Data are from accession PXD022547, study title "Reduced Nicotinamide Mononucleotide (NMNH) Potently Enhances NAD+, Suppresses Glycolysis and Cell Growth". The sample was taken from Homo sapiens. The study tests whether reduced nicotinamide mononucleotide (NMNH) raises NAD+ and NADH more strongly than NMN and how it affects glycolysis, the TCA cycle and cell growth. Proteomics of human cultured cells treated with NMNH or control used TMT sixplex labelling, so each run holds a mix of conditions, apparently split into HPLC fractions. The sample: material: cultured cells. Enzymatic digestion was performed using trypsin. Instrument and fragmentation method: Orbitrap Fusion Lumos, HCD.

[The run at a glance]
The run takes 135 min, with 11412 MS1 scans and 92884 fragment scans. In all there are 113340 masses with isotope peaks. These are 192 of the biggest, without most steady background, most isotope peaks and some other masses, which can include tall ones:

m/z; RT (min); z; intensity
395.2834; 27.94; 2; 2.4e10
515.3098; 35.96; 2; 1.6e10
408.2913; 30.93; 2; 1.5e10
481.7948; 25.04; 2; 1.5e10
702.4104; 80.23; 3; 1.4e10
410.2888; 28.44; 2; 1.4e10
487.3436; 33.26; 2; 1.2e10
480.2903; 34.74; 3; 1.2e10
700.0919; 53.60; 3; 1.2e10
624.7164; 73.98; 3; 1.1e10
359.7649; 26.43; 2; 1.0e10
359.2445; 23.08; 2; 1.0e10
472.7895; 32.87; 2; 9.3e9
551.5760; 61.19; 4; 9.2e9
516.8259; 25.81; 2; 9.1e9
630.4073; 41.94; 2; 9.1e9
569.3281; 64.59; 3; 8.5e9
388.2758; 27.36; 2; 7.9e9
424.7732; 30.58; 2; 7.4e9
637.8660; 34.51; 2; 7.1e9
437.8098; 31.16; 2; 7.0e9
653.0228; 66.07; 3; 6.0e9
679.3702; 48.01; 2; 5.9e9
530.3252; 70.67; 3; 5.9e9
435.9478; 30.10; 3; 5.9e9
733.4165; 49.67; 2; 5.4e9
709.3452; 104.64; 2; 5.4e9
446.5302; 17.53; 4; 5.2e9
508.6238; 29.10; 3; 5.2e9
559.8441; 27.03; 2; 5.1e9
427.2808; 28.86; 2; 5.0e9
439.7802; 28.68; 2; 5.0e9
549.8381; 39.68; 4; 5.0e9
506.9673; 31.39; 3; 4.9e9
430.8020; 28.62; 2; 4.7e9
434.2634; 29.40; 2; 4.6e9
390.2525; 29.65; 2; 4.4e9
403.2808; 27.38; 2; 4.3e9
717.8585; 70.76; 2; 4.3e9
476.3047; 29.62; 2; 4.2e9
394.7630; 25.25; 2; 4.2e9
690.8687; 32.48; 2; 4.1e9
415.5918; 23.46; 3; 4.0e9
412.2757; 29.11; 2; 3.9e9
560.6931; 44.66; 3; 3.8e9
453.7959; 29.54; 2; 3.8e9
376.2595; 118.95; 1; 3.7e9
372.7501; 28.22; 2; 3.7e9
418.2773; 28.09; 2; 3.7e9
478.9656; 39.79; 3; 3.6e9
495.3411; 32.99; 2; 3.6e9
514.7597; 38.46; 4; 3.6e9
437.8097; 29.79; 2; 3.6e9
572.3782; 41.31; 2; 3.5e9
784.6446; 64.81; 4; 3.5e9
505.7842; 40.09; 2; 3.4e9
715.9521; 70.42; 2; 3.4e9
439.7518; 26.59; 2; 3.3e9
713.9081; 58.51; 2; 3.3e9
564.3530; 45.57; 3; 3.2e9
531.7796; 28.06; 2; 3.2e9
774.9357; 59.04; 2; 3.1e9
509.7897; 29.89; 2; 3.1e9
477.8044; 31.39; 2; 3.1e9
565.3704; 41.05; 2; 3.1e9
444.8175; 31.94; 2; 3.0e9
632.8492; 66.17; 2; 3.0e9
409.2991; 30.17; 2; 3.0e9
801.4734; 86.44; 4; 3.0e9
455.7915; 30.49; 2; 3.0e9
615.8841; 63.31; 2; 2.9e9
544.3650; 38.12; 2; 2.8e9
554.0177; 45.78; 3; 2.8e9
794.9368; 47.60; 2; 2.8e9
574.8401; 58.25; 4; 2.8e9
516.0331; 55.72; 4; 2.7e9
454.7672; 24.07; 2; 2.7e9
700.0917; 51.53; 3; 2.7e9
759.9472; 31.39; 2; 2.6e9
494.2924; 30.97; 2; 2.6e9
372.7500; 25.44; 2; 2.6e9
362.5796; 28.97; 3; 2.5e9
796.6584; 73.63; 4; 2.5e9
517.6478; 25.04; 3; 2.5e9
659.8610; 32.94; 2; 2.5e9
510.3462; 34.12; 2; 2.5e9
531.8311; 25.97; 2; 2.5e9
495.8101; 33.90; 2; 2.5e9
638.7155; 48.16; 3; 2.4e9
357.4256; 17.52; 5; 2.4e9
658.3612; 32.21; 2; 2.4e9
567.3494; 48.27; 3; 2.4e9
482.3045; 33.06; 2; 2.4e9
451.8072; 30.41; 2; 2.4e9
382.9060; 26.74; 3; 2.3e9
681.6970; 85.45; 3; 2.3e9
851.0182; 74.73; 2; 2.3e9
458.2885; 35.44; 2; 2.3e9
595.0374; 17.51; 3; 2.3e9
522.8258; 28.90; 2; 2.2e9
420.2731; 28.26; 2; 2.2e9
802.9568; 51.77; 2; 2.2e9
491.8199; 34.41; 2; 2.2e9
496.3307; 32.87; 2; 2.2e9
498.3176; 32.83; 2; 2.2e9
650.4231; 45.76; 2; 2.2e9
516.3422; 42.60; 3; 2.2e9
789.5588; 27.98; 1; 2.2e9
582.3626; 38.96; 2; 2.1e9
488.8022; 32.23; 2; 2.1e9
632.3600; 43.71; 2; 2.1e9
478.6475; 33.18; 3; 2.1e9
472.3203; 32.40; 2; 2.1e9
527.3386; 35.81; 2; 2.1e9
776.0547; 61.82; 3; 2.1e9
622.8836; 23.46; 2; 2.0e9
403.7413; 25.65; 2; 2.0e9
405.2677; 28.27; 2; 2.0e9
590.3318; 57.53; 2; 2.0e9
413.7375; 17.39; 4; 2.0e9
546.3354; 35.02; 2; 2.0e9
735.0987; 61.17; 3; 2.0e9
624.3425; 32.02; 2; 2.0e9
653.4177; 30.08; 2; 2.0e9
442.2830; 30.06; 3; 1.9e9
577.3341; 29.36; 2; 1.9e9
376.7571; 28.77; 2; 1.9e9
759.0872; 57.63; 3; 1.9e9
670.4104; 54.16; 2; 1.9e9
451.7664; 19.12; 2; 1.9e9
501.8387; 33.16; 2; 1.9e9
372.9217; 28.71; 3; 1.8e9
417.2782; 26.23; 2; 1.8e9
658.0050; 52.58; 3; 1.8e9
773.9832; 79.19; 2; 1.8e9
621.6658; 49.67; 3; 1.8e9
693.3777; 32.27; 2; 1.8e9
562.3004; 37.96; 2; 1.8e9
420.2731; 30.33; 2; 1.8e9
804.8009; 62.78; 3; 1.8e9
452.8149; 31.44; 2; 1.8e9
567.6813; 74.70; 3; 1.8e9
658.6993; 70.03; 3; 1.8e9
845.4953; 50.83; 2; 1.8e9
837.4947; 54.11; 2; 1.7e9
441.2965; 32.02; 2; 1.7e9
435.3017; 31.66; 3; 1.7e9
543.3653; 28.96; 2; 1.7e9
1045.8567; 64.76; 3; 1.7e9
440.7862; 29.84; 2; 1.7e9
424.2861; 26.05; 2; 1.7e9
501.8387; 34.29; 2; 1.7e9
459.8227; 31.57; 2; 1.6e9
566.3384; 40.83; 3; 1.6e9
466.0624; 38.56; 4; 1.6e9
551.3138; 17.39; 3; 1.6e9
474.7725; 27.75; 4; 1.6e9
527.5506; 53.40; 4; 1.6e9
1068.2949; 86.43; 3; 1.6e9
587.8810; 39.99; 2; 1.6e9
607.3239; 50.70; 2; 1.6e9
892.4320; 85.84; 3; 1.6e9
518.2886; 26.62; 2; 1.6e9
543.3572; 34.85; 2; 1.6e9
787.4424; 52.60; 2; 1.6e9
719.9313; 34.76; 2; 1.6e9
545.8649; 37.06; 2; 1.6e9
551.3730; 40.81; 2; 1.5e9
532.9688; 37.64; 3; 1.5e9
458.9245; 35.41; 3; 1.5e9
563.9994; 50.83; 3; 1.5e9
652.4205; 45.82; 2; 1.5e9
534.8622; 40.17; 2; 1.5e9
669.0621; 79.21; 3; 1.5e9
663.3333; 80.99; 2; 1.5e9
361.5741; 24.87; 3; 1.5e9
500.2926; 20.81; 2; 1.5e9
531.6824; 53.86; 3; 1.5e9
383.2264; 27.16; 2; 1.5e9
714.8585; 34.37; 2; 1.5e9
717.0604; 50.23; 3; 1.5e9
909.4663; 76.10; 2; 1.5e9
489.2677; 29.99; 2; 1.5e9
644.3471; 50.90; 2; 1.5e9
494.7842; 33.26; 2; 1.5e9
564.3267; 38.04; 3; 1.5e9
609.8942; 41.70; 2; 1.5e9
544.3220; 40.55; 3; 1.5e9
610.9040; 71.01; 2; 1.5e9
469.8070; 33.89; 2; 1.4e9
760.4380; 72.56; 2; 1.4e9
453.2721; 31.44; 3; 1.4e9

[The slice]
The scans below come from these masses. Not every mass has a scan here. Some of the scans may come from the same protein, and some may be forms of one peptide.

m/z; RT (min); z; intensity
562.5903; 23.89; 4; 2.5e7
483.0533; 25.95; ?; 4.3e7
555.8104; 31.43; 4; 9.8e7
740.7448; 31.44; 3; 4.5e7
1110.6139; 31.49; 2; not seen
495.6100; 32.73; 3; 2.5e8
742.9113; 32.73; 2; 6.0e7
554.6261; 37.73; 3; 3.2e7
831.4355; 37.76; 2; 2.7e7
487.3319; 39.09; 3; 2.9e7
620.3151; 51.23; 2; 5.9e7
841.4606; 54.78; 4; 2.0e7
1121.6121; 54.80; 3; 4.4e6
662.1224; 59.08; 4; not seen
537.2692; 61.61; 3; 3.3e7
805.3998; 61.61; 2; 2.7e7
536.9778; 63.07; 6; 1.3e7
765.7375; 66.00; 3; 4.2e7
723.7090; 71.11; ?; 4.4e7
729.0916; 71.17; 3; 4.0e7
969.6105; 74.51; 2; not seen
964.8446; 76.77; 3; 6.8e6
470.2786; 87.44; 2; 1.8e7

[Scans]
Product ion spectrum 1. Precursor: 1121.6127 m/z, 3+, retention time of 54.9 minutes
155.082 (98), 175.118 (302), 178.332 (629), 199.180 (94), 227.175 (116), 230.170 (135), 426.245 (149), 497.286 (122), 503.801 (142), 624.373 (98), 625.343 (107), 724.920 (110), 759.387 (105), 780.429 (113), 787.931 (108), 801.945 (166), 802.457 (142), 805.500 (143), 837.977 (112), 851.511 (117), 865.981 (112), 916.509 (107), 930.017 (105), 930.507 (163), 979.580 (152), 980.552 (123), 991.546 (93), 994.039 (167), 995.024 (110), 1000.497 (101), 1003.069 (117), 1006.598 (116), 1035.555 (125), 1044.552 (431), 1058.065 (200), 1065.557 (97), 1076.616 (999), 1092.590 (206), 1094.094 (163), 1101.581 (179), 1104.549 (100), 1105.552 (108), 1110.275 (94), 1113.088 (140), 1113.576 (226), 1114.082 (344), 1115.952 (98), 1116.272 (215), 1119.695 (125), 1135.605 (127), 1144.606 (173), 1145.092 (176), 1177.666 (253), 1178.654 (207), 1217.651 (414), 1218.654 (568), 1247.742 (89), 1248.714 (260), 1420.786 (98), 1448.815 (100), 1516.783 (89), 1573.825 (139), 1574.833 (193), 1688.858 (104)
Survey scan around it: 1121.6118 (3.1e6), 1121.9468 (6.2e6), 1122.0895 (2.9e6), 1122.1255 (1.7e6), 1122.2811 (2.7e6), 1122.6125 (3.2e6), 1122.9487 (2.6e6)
Leading candidate: [+229.1629]-QRHELLLGAGSGPGAGQQQATPGALLQAGPPR [0.99]
Fragment assignments:
y11 1076.616
y25-NH3 2+ 1114.082
y1 175.118
y13 1248.714
y12 1177.666
y25-H2O 2+ 1113.576
b19 2+ 1058.065
b18 2+ 994.039
b14 2+ 801.945
y10 979.580
y4 426.245
b6 2+ 503.801
tag ion 230.170
b21-NH3 2+ 1135.605
b7 1119.695
y5 497.286
y8 851.511
internal-LL 227.175
b6 1006.598
b4 780.429
b16 2+ 865.981
b12 2+ 724.920
y6 625.343
b17 2+ 930.017
b12 1448.815
p-NH3 3+ 1115.952
internal-GP 155.082
b9 2+ 624.373
internal-LL-CO 199.180
b9 1247.742

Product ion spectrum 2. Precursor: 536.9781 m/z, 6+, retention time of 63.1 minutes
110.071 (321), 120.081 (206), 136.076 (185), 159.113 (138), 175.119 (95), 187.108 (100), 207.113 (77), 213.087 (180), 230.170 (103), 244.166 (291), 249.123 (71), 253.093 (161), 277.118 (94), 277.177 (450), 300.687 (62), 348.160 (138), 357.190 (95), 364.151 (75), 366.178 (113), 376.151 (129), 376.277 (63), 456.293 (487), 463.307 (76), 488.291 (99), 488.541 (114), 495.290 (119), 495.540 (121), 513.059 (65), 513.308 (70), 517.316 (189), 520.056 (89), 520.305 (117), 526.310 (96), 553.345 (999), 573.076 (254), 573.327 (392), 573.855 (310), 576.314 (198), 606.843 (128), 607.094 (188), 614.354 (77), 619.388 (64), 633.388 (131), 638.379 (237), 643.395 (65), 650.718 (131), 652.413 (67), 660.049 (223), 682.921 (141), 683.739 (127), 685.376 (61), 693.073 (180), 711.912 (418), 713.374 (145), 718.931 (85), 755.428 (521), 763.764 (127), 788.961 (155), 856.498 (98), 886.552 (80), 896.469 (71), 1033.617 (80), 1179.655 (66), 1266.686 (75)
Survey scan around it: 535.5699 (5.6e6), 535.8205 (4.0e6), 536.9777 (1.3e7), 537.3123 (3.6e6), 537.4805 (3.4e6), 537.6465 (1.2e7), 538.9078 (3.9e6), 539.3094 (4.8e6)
Leading candidate: HDLPLHPAVVK[+229.1629]PHLGHVPDYLVPPALR [0.98]
Fragment assignments:
y5 553.345
y4 456.293
y5 2+ 277.177
Imm-H 110.071
b16 3+ 660.049
b5 576.314
Imm-Y 136.076
b17 3+ 693.073
b2 253.093
b6 713.374
internal-PDY 376.151
b19 3+ 763.764
b3 366.178
tag ion 230.170
y1 175.119
b6 2+ 357.190
b11 2+ 718.931
y6 652.413
a6 685.376

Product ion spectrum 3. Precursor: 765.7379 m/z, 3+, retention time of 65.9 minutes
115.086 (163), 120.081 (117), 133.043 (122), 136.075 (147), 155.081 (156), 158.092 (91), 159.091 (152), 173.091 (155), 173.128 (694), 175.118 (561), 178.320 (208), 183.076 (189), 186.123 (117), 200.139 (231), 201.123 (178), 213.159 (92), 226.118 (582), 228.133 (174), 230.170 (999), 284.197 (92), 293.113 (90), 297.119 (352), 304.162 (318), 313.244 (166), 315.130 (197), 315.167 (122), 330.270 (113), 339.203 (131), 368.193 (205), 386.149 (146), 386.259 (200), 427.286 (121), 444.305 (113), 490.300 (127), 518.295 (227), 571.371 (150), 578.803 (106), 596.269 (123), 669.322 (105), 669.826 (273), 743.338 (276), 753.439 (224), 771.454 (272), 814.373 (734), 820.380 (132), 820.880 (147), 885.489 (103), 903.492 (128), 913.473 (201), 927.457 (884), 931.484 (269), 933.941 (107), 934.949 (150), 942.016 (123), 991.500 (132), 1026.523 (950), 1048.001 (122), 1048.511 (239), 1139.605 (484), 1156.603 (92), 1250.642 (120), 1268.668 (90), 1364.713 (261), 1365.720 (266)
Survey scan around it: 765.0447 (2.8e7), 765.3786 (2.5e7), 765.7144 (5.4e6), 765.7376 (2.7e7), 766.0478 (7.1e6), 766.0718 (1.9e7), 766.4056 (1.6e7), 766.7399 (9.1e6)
Leading candidate: EANVK[+229.1629]C[+57.0215]PQIVIAFYEER [0.99]
Fragment assignments:
tag ion 230.170
y8 1026.523
y7 927.457
y6 814.373
internal-PQ 226.118
y1 175.118
y9 1139.605
b3-H2O 297.119
y2 304.162
y5 743.338
b5 771.454
b6 931.484
y11 isotope 1365.720
y11 1364.713
internal-K[+229.1629]C[+57.0215] 518.295
b5-H2O 753.439
b6-H2O 913.473
b3 315.130
b2-H2O 183.076
a2 173.091
Imm-Y 136.075
internal-C[+57.0215]PQ 386.149
internal-PQI 339.203
a6 903.492
internal-K[+229.1629]C[+57.0215]-CO 490.300
y4 596.269
Imm-C(cam) 133.043
y10-NH3 1250.642
Imm-F 120.081
b8 2+ 578.803
internal-VIA 284.197
internal-IV 213.159
b8 1156.603
y1-NH3 158.092
internal-YE 293.113

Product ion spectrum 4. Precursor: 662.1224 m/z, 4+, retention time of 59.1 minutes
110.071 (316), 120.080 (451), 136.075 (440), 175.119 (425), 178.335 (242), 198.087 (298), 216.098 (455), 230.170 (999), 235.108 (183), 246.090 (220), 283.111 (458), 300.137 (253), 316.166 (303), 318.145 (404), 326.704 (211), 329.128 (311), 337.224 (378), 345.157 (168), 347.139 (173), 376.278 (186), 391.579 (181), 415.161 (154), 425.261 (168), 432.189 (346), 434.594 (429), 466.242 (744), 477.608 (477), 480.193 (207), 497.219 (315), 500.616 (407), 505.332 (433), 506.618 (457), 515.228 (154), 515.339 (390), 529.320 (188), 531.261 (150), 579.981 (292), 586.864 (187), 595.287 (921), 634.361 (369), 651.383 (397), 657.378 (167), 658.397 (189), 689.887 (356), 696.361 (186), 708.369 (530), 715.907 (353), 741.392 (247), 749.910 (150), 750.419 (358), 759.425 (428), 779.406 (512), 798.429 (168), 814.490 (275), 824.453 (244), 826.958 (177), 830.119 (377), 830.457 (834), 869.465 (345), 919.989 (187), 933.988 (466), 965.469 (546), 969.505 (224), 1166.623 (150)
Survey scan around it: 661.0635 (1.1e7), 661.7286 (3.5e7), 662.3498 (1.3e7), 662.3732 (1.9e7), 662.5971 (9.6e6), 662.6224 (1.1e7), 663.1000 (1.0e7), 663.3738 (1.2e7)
Leading candidate: [+229.1629]-MTSFVK[+229.1629]DAQEQYNK[+229.1629]LR [0.90]
Fragment assignments:
tag ion 230.170
Imm-F 120.080
Imm-Y 136.075
y1 175.119
b7 2+ 634.361
y9 2+ 689.887
b15 3+ 824.453
b4 696.361
b10 2+ 798.429

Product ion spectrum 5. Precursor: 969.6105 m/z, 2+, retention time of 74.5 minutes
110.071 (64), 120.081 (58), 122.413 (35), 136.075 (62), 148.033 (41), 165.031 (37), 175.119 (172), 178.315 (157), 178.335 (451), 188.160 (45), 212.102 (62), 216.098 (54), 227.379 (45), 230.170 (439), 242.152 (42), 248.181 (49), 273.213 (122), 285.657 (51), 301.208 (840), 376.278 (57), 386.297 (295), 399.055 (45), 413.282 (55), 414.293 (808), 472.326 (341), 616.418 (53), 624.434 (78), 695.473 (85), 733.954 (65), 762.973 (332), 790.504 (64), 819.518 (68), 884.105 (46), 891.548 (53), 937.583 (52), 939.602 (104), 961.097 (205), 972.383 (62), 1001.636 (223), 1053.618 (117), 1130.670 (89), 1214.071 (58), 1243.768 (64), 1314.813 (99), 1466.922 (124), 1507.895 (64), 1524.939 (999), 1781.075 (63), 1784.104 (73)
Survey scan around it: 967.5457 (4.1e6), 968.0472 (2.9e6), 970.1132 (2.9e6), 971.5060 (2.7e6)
Leading candidate: [+229.1629]-AIPLALEGK[+229.1629]DLLAR [0.99]
Fragment assignments:
y12 1524.939
b1 301.208
b2 414.293
tag ion 230.170
y4 472.326
y12 2+ 762.973
a2 386.297
y7 1001.636
p-NH3 2+ 961.097
y1 175.119
b10 1466.922
a1 273.213
y10 1314.813
y8 1130.670
b5 695.473
b4 624.434
y13 2+ 819.518
b10 2+ 733.954
y12-NH3 1507.895
y9 1243.768
b11 2+ 790.504
b7 937.583

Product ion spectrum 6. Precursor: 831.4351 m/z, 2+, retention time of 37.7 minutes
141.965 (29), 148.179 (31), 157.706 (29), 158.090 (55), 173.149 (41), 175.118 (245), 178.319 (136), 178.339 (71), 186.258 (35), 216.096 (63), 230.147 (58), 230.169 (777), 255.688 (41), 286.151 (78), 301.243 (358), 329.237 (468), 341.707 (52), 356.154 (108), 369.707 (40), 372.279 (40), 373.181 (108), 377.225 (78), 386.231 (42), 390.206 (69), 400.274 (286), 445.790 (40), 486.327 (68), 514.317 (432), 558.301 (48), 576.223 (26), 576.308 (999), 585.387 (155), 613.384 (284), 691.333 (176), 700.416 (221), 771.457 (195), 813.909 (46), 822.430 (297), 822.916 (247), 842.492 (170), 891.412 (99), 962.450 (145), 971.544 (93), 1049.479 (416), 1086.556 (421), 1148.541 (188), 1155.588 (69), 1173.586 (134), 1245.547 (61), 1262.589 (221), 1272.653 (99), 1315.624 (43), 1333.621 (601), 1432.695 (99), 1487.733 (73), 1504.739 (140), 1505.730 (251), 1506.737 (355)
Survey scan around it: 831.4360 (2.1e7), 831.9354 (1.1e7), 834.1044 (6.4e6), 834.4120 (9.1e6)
Leading candidate: [+229.1629]-VANVSAAEDSVSQR [0.99]
Fragment assignments:
y5 576.308
tag ion 230.169
y13 1333.621
b1 329.237
b3 514.317
b9 1086.556
y10 1049.479
a1 301.243
p-H2O 2+ 822.430
b2 400.274
b4 613.384
p-NH3 2+ 822.916
y1 175.118
y12 1262.589
b5 700.416
b6 771.457
y11 1148.541
y6 691.333
b7 842.492
a4 585.387
y9 962.450
b10 1173.586
y3-NH3 373.181
y8 891.412
b11 1272.653
b8 971.544
y2-NH3 286.151
b13 1487.733
y3 390.206
b10-H2O 1155.588
a3 486.327
internal-SQ 216.096
y1-NH3 158.090
y5-H2O 558.301
y13-H2O 1315.624
a2 372.279

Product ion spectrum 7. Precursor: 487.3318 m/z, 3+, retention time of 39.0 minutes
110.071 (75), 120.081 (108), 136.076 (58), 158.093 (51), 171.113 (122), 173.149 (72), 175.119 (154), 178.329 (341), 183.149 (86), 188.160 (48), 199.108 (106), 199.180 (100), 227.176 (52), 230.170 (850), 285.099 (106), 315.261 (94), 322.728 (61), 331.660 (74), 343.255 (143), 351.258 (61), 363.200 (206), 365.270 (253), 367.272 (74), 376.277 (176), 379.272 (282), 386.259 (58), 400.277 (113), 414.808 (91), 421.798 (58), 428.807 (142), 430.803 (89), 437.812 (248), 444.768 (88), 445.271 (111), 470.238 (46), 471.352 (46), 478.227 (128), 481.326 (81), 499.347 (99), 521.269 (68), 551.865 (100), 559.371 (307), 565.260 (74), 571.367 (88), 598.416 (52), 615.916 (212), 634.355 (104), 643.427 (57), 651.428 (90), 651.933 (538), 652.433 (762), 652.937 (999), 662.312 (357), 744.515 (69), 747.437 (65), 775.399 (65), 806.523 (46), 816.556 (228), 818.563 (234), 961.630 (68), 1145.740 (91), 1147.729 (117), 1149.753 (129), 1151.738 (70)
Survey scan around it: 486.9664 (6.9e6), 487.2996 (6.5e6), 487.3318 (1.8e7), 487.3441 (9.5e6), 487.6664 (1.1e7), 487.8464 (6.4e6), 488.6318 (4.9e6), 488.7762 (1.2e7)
Leading candidate: [+229.1629]-LGVVEK[+229.1629]K[+229.1629] [0.80] or something else [0.20]
Fragment assignments:
tag ion 230.170
y6 2+ 559.371
y1 376.277
b1 343.255
b2 400.277
b3 499.347
a1 315.261
y4 2+ 481.326
y2 2+ 367.272
b4 598.416
a3 471.352

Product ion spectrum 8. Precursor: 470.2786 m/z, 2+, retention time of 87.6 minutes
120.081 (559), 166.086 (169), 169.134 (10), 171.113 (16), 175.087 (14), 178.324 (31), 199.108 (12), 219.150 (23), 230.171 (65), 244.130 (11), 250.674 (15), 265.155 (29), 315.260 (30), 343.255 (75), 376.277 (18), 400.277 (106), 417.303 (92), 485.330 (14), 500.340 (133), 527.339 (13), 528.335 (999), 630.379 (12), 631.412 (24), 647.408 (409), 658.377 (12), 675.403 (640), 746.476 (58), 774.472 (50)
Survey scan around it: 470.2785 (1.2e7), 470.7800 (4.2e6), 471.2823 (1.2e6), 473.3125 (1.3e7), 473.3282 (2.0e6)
Leading candidate: none found

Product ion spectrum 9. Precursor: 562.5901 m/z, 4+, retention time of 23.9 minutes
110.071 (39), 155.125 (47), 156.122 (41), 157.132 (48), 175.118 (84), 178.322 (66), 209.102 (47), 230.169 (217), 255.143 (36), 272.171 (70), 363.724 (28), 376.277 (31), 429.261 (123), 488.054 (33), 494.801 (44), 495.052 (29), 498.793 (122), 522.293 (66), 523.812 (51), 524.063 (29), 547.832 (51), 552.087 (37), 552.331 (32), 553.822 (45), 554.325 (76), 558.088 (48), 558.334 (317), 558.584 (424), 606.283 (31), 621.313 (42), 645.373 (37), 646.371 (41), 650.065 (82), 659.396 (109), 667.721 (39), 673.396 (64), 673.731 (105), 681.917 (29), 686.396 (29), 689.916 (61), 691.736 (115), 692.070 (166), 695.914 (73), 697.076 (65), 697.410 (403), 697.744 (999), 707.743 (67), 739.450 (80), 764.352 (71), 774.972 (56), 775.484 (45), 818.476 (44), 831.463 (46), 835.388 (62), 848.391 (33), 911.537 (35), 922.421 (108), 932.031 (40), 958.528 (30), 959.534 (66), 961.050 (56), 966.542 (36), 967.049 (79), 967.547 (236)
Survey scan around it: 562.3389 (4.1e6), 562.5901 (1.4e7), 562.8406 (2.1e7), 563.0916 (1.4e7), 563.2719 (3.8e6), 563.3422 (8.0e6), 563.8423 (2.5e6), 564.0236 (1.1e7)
Leading candidate: [+229.1629]-K[+229.1629]MK[+229.1629]EGENNK[+229.1629]PR [0.90]
Fragment assignments:
p-NH3 4+ isotope 558.584
p-NH3 4+ 558.334
tag ion 230.169
y5 2+ 429.261
b9 3+ 659.396
y1 175.118
b6 2+ 695.914
y2 272.171
y7 2+ 522.293
p-H2O 4+ 558.088
y2-NH3 255.143
y4-NH3 2+ 363.724

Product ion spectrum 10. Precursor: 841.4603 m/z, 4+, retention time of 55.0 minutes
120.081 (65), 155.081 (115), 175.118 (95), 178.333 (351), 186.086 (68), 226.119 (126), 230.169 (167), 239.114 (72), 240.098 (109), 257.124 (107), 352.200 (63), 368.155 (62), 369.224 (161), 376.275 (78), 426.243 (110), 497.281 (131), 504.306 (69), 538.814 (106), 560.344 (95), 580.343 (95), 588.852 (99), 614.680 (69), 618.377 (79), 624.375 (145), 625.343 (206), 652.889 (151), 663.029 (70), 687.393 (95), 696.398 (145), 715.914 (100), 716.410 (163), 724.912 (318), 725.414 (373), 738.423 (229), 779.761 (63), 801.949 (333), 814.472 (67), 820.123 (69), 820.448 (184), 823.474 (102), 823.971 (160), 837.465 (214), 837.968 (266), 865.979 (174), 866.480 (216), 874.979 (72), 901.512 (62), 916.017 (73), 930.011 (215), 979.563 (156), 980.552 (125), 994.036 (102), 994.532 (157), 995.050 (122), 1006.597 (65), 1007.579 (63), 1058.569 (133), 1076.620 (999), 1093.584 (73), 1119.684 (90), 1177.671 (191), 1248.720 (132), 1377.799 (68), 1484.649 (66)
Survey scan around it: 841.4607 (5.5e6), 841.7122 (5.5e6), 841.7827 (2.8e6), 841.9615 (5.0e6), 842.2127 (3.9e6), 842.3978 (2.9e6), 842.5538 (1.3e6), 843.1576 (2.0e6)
The same neutral mass as scan 1, in a different charge state and at about the same time. Recurring here: scan 1's y1, y4, y5, y6, y10, y11, y12 and y13.
Leading candidate: [+229.1629]-QRHELLLGAGSGPGAGQQQATPGALLQAGPPR [0.99]
Fragment assignments:
y11 1076.620
b12 2+ isotope 725.414
b14 2+ 801.949
b12 2+ 724.912
b15 2+ isotope 837.968
y7 738.423
b16 2+ isotope 866.480
b17 2+ 930.011
b15 2+ 837.465
y6 625.343
y12 1177.671
b16 2+ 865.979
tag ion 230.169
b12-NH3 2+ 716.410
y3 369.224
b18 2+ isotope 994.532
y10 979.563
b10 2+ 652.889
b9 2+ 624.375
b11 2+ 696.398
y13 1248.720
y5 497.281
internal-PGA 226.119
internal-GP 155.081
y4 426.243
internal-QQ 257.124
y11 2+ 538.814
b18 2+ 994.036
b12-H2O 2+ 715.914
b8 2+ 588.852
b8-NH3 2+ 580.343
b7 2+ 560.344
y1 175.118
b11-H2O 2+ 687.393
b7 1119.684
b20 2+ 1093.584
b18 3+ 663.029
internal-GQ 186.086
b6 1006.597
y3-NH3 352.200

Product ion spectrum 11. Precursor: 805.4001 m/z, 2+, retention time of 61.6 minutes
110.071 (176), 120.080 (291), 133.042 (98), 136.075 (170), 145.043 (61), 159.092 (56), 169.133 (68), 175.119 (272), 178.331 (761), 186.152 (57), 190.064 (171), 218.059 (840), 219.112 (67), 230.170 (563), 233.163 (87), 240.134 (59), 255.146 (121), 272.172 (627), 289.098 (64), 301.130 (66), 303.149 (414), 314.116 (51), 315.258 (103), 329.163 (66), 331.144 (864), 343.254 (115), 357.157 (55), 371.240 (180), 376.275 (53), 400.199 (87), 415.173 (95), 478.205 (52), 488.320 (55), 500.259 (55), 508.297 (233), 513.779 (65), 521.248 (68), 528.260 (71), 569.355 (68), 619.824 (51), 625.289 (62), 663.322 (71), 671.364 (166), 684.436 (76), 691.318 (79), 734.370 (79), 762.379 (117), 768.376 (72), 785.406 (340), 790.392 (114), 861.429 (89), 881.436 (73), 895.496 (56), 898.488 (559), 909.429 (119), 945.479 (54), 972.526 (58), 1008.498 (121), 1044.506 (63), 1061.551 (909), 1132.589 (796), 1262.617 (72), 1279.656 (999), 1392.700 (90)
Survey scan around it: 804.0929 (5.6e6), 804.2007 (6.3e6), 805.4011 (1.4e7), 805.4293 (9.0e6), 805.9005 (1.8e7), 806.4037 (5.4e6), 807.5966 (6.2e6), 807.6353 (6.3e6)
Leading candidate: C[+57.0215]GIFAYLNYHVPR [0.99]
Fragment assignments:
y10 1279.656
y8 1061.551
b3 331.144
b2 218.059
y9 1132.589
y2 272.172
y7 898.488
a3 303.149
y6 785.406
Imm-F 120.080
y1 175.119
y4 508.297
y3 371.240
Imm-H 110.071
a2 190.064
Imm-Y 136.075
y5 671.364
y2-NH3 255.146
a1 133.042
internal-NYH 415.173
internal-YHV 400.199
y6-NH3 768.376
internal-FA 219.112
internal-YH 301.130

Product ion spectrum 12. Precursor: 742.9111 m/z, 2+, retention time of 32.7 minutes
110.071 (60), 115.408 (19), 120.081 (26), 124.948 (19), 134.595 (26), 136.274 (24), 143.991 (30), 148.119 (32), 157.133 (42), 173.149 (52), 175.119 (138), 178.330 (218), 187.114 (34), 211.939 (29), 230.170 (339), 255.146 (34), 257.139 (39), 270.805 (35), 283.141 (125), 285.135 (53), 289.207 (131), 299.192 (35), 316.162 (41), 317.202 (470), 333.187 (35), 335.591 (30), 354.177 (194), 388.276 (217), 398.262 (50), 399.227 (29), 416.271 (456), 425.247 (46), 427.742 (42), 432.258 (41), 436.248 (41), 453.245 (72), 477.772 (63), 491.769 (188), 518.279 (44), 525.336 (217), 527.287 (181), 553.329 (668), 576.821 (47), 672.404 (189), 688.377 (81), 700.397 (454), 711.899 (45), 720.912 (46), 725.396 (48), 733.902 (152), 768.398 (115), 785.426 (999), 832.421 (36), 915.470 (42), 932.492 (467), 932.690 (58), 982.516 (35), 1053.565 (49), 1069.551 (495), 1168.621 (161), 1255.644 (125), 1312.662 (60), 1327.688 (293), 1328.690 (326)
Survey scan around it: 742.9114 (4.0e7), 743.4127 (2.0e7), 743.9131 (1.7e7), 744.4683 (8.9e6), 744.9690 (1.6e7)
Leading candidate: [+229.1629]-SVHFPGQAVGTR [0.99]
Fragment assignments:
y8 785.426
b3 553.329
y10 1069.551
b1 317.202
y9 932.492
b2 416.271
b4 700.397
tag ion 230.170
a2 388.276
a3 525.336
internal-PGQA 354.177
a4 672.404
b7 2+ 491.769
b8 2+ 527.287
y11 1168.621
p-H2O 2+ 733.902
y1 175.119
a1 289.207
internal-PGQ 283.141
y8-NH3 768.398
y7 688.377
internal-PGQAV 453.245
Imm-H 110.071
internal-HF 285.135
b2-H2O 398.262
b8 1053.565
b9 2+ 576.821
b8-H2O 2+ 518.279
y9-NH3 915.470
b6 2+ 427.742
y4 432.258
y3-NH3 316.162
internal-HF-CO 257.139
y3 333.187
Imm-F 120.081

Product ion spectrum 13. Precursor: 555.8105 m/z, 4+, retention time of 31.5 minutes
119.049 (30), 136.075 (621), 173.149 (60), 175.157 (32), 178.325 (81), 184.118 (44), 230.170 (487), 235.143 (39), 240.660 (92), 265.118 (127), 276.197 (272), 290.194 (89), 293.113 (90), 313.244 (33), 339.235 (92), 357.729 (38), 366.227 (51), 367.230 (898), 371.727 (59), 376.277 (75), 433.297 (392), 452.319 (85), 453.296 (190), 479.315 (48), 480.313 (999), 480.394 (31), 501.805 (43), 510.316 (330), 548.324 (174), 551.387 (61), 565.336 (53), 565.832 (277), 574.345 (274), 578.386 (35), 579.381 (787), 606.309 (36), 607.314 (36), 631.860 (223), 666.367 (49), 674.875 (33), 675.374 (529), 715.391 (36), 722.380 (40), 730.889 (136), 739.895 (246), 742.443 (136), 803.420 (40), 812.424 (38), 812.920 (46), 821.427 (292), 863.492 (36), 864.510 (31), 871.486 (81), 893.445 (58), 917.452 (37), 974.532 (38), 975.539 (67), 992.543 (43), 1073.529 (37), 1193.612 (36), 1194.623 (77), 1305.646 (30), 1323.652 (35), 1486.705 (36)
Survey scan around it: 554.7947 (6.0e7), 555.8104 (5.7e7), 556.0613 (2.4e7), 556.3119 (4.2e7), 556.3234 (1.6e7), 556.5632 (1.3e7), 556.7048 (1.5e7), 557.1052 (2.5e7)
Leading candidate: [+229.1629]-HLVYESDQNK[+229.1629]DGK[+229.1629] [0.99]
Fragment assignments:
b2 480.313
b1 367.230
b3 579.381
Imm-Y 136.075
y8 2+ 675.374
tag ion 230.170
y2 433.297
y5 2+ 510.316
y10 2+ 821.427
y6-NH3 2+ 565.832
y6 2+ 574.345
y9 2+ 739.895
y7 2+ 631.860
y4 2+ 453.296
y3 548.324
y9-H2O 2+ 730.889
b4 742.443
internal-YE-CO 265.118
a1 339.235
b2 2+ 240.660
internal-YE 293.113
b3 2+ 290.194
a2 452.319
b5 871.486
y1 376.277
a3 551.387
b4 2+ 371.727
y6-H2O 2+ 565.336
y8-H2O 2+ 666.367
y10-NH3 2+ 812.920
b1 2+ 184.118
y5-NH3 2+ 501.805
y10-H2O 2+ 812.424
internal-DQNK[+229.1629] 715.391

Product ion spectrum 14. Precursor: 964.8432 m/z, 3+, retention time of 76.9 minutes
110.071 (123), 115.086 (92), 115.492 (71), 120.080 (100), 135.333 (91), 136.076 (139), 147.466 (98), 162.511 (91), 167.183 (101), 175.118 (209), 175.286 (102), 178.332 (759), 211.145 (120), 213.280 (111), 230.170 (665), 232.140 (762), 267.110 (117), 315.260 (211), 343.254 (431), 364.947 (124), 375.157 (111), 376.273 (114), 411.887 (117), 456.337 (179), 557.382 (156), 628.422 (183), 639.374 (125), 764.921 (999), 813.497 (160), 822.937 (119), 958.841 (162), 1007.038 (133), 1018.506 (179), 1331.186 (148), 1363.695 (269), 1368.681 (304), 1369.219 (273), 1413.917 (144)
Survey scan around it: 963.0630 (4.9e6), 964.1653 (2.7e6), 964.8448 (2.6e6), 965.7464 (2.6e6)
Leading candidate: [+229.1629]-LITAANFC[+57.0215]QN[+0.9840]GK[+229.1629]YAVIGTYDGR via the M+1 peak [0.85] or something else [0.15]
Fragment assignments:
y12 2+ 764.921
y2 232.140
tag ion 230.170
b1 343.254
b10 1363.695
a1 315.260
y1 175.118
b4 628.422
b2 456.337
p-NH3 3+ 958.841
b6 813.497
b3 557.382
Imm-Y 136.076
Imm-F 120.080

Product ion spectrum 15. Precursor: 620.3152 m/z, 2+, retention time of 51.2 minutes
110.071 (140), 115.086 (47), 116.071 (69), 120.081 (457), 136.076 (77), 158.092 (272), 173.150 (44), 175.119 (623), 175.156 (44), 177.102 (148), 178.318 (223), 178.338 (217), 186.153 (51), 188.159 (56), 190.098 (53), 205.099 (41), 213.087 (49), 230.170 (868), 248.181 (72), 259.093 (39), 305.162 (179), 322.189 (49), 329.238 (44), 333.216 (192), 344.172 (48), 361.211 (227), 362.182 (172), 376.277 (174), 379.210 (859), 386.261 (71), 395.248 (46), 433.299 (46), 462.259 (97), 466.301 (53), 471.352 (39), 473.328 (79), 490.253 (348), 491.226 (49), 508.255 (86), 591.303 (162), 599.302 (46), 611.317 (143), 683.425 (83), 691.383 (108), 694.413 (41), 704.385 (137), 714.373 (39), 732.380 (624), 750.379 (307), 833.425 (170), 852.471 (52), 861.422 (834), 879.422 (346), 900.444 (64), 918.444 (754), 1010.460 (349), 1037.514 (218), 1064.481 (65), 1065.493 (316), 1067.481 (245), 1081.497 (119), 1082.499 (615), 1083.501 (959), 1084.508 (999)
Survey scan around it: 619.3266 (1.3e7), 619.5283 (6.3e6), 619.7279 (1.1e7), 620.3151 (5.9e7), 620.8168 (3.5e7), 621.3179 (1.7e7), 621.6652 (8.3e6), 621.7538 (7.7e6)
Leading candidate: [+229.1629]-MEEIEGFR [0.99]
Fragment assignments:
tag ion 230.170
y3 379.210
b5 861.422
b6 918.444
b4 732.380
y1 175.119
Imm-F 120.081
b2 490.253
y7 879.422
y6 750.379
y1-NH3 158.092
b1 361.211
a1 333.216
y2-NH3 305.162
y3-NH3 362.182
a5 833.425
a3 591.303
internal-GF-CO 177.102
p-H2O 2+ 611.317
a4 704.385
a2 462.259
y4 508.255
y2 322.189
y4-NH3 491.226
internal-GF 205.099
internal-EE 259.093
b4-H2O 714.373

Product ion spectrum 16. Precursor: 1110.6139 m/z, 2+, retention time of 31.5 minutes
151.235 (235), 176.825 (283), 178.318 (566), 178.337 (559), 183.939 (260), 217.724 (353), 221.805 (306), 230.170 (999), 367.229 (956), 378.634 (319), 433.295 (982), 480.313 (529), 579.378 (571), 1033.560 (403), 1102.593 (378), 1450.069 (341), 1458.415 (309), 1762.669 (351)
Same neutral mass as scan 13, at another charge and at about the same time. Recurring here: scan 13's b1, b2, b3 and y2.
Leading candidate: [+229.1629]-HLVYESDQNK[+229.1629]DGK[+229.1629] [0.90]
Fragment assignments:
tag ion 230.170
y2 433.295
b1 367.229
b3 579.378
b2 480.313

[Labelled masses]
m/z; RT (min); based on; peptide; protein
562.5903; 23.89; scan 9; [+229.1629]-K[+229.1629]MK[+229.1629]EGENNK[+229.1629]PR; CBX5
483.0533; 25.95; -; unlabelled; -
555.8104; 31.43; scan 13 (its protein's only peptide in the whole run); [+229.1629]-HLVYESDQNK[+229.1629]DGK[+229.1629]; CALU (rests on one peptide)
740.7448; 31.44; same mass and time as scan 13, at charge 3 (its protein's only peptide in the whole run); [+229.1629]-HLVYESDQNK[+229.1629]DGK[+229.1629]; CALU (rests on one peptide)
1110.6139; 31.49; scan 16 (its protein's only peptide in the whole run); [+229.1629]-HLVYESDQNK[+229.1629]DGK[+229.1629]; CALU (rests on one peptide)
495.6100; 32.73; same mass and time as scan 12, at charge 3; [+229.1629]-SVHFPGQAVGTR; GFPT1
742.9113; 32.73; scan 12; [+229.1629]-SVHFPGQAVGTR; GFPT1
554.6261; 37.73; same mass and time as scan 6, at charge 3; [+229.1629]-VANVSAAEDSVSQR; DDX56
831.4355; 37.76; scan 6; [+229.1629]-VANVSAAEDSVSQR; DDX56
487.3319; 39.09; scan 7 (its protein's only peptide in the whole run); [+229.1629]-LGVVEK[+229.1629]K[+229.1629] (uncertain); GNPAT, if the peptide is right (rests on one peptide)
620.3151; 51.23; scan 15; [+229.1629]-MEEIEGFR; DDX56
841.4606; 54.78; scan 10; [+229.1629]-QRHELLLGAGSGPGAGQQQATPGALLQAGPPR; SNRNP40
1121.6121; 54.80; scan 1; [+229.1629]-QRHELLLGAGSGPGAGQQQATPGALLQAGPPR; SNRNP40
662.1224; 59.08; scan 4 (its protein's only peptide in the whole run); [+229.1629]-MTSFVK[+229.1629]DAQEQYNK[+229.1629]LR; DIAPH1 (rests on one peptide)
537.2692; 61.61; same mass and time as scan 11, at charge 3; C[+57.0215]GIFAYLNYHVPR; GFPT1
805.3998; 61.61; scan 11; C[+57.0215]GIFAYLNYHVPR; GFPT1
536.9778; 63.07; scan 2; HDLPLHPAVVK[+229.1629]PHLGHVPDYLVPPALR; DDX56
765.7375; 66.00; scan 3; EANVK[+229.1629]C[+57.0215]PQIVIAFYEER; CBX5
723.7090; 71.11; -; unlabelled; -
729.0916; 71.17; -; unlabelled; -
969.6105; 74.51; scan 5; [+229.1629]-AIPLALEGK[+229.1629]DLLAR; DDX56
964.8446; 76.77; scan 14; [+229.1629]-LITAANFC[+57.0215]QN[+0.9840]GK[+229.1629]YAVIGTYDGR via the M+1 peak; WDR44
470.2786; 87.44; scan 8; unlabelled; -

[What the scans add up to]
- Scans 2, 5, 6 and 15: 4 peptides of Probable ATP-dependent RNA helicase DDX56 (DDX56, Q9NY93). These scans cover residues 37-50, 115-128, 420-427 and 476-502 of its 547 residues.
- Scans 3 and 9: 2 peptides of Chromobox protein homolog 5 (CBX5, P45973). These scans cover residues 72-82 and 155-171 of its 191 residues.
- Scans 11 and 12: 2 peptides of Glutamine--fructose-6-phosphate aminotransferase [isomerizing] 1 (GFPT1, Q06210). These scans cover residues 2-14 and 191-202 of its 699 residues.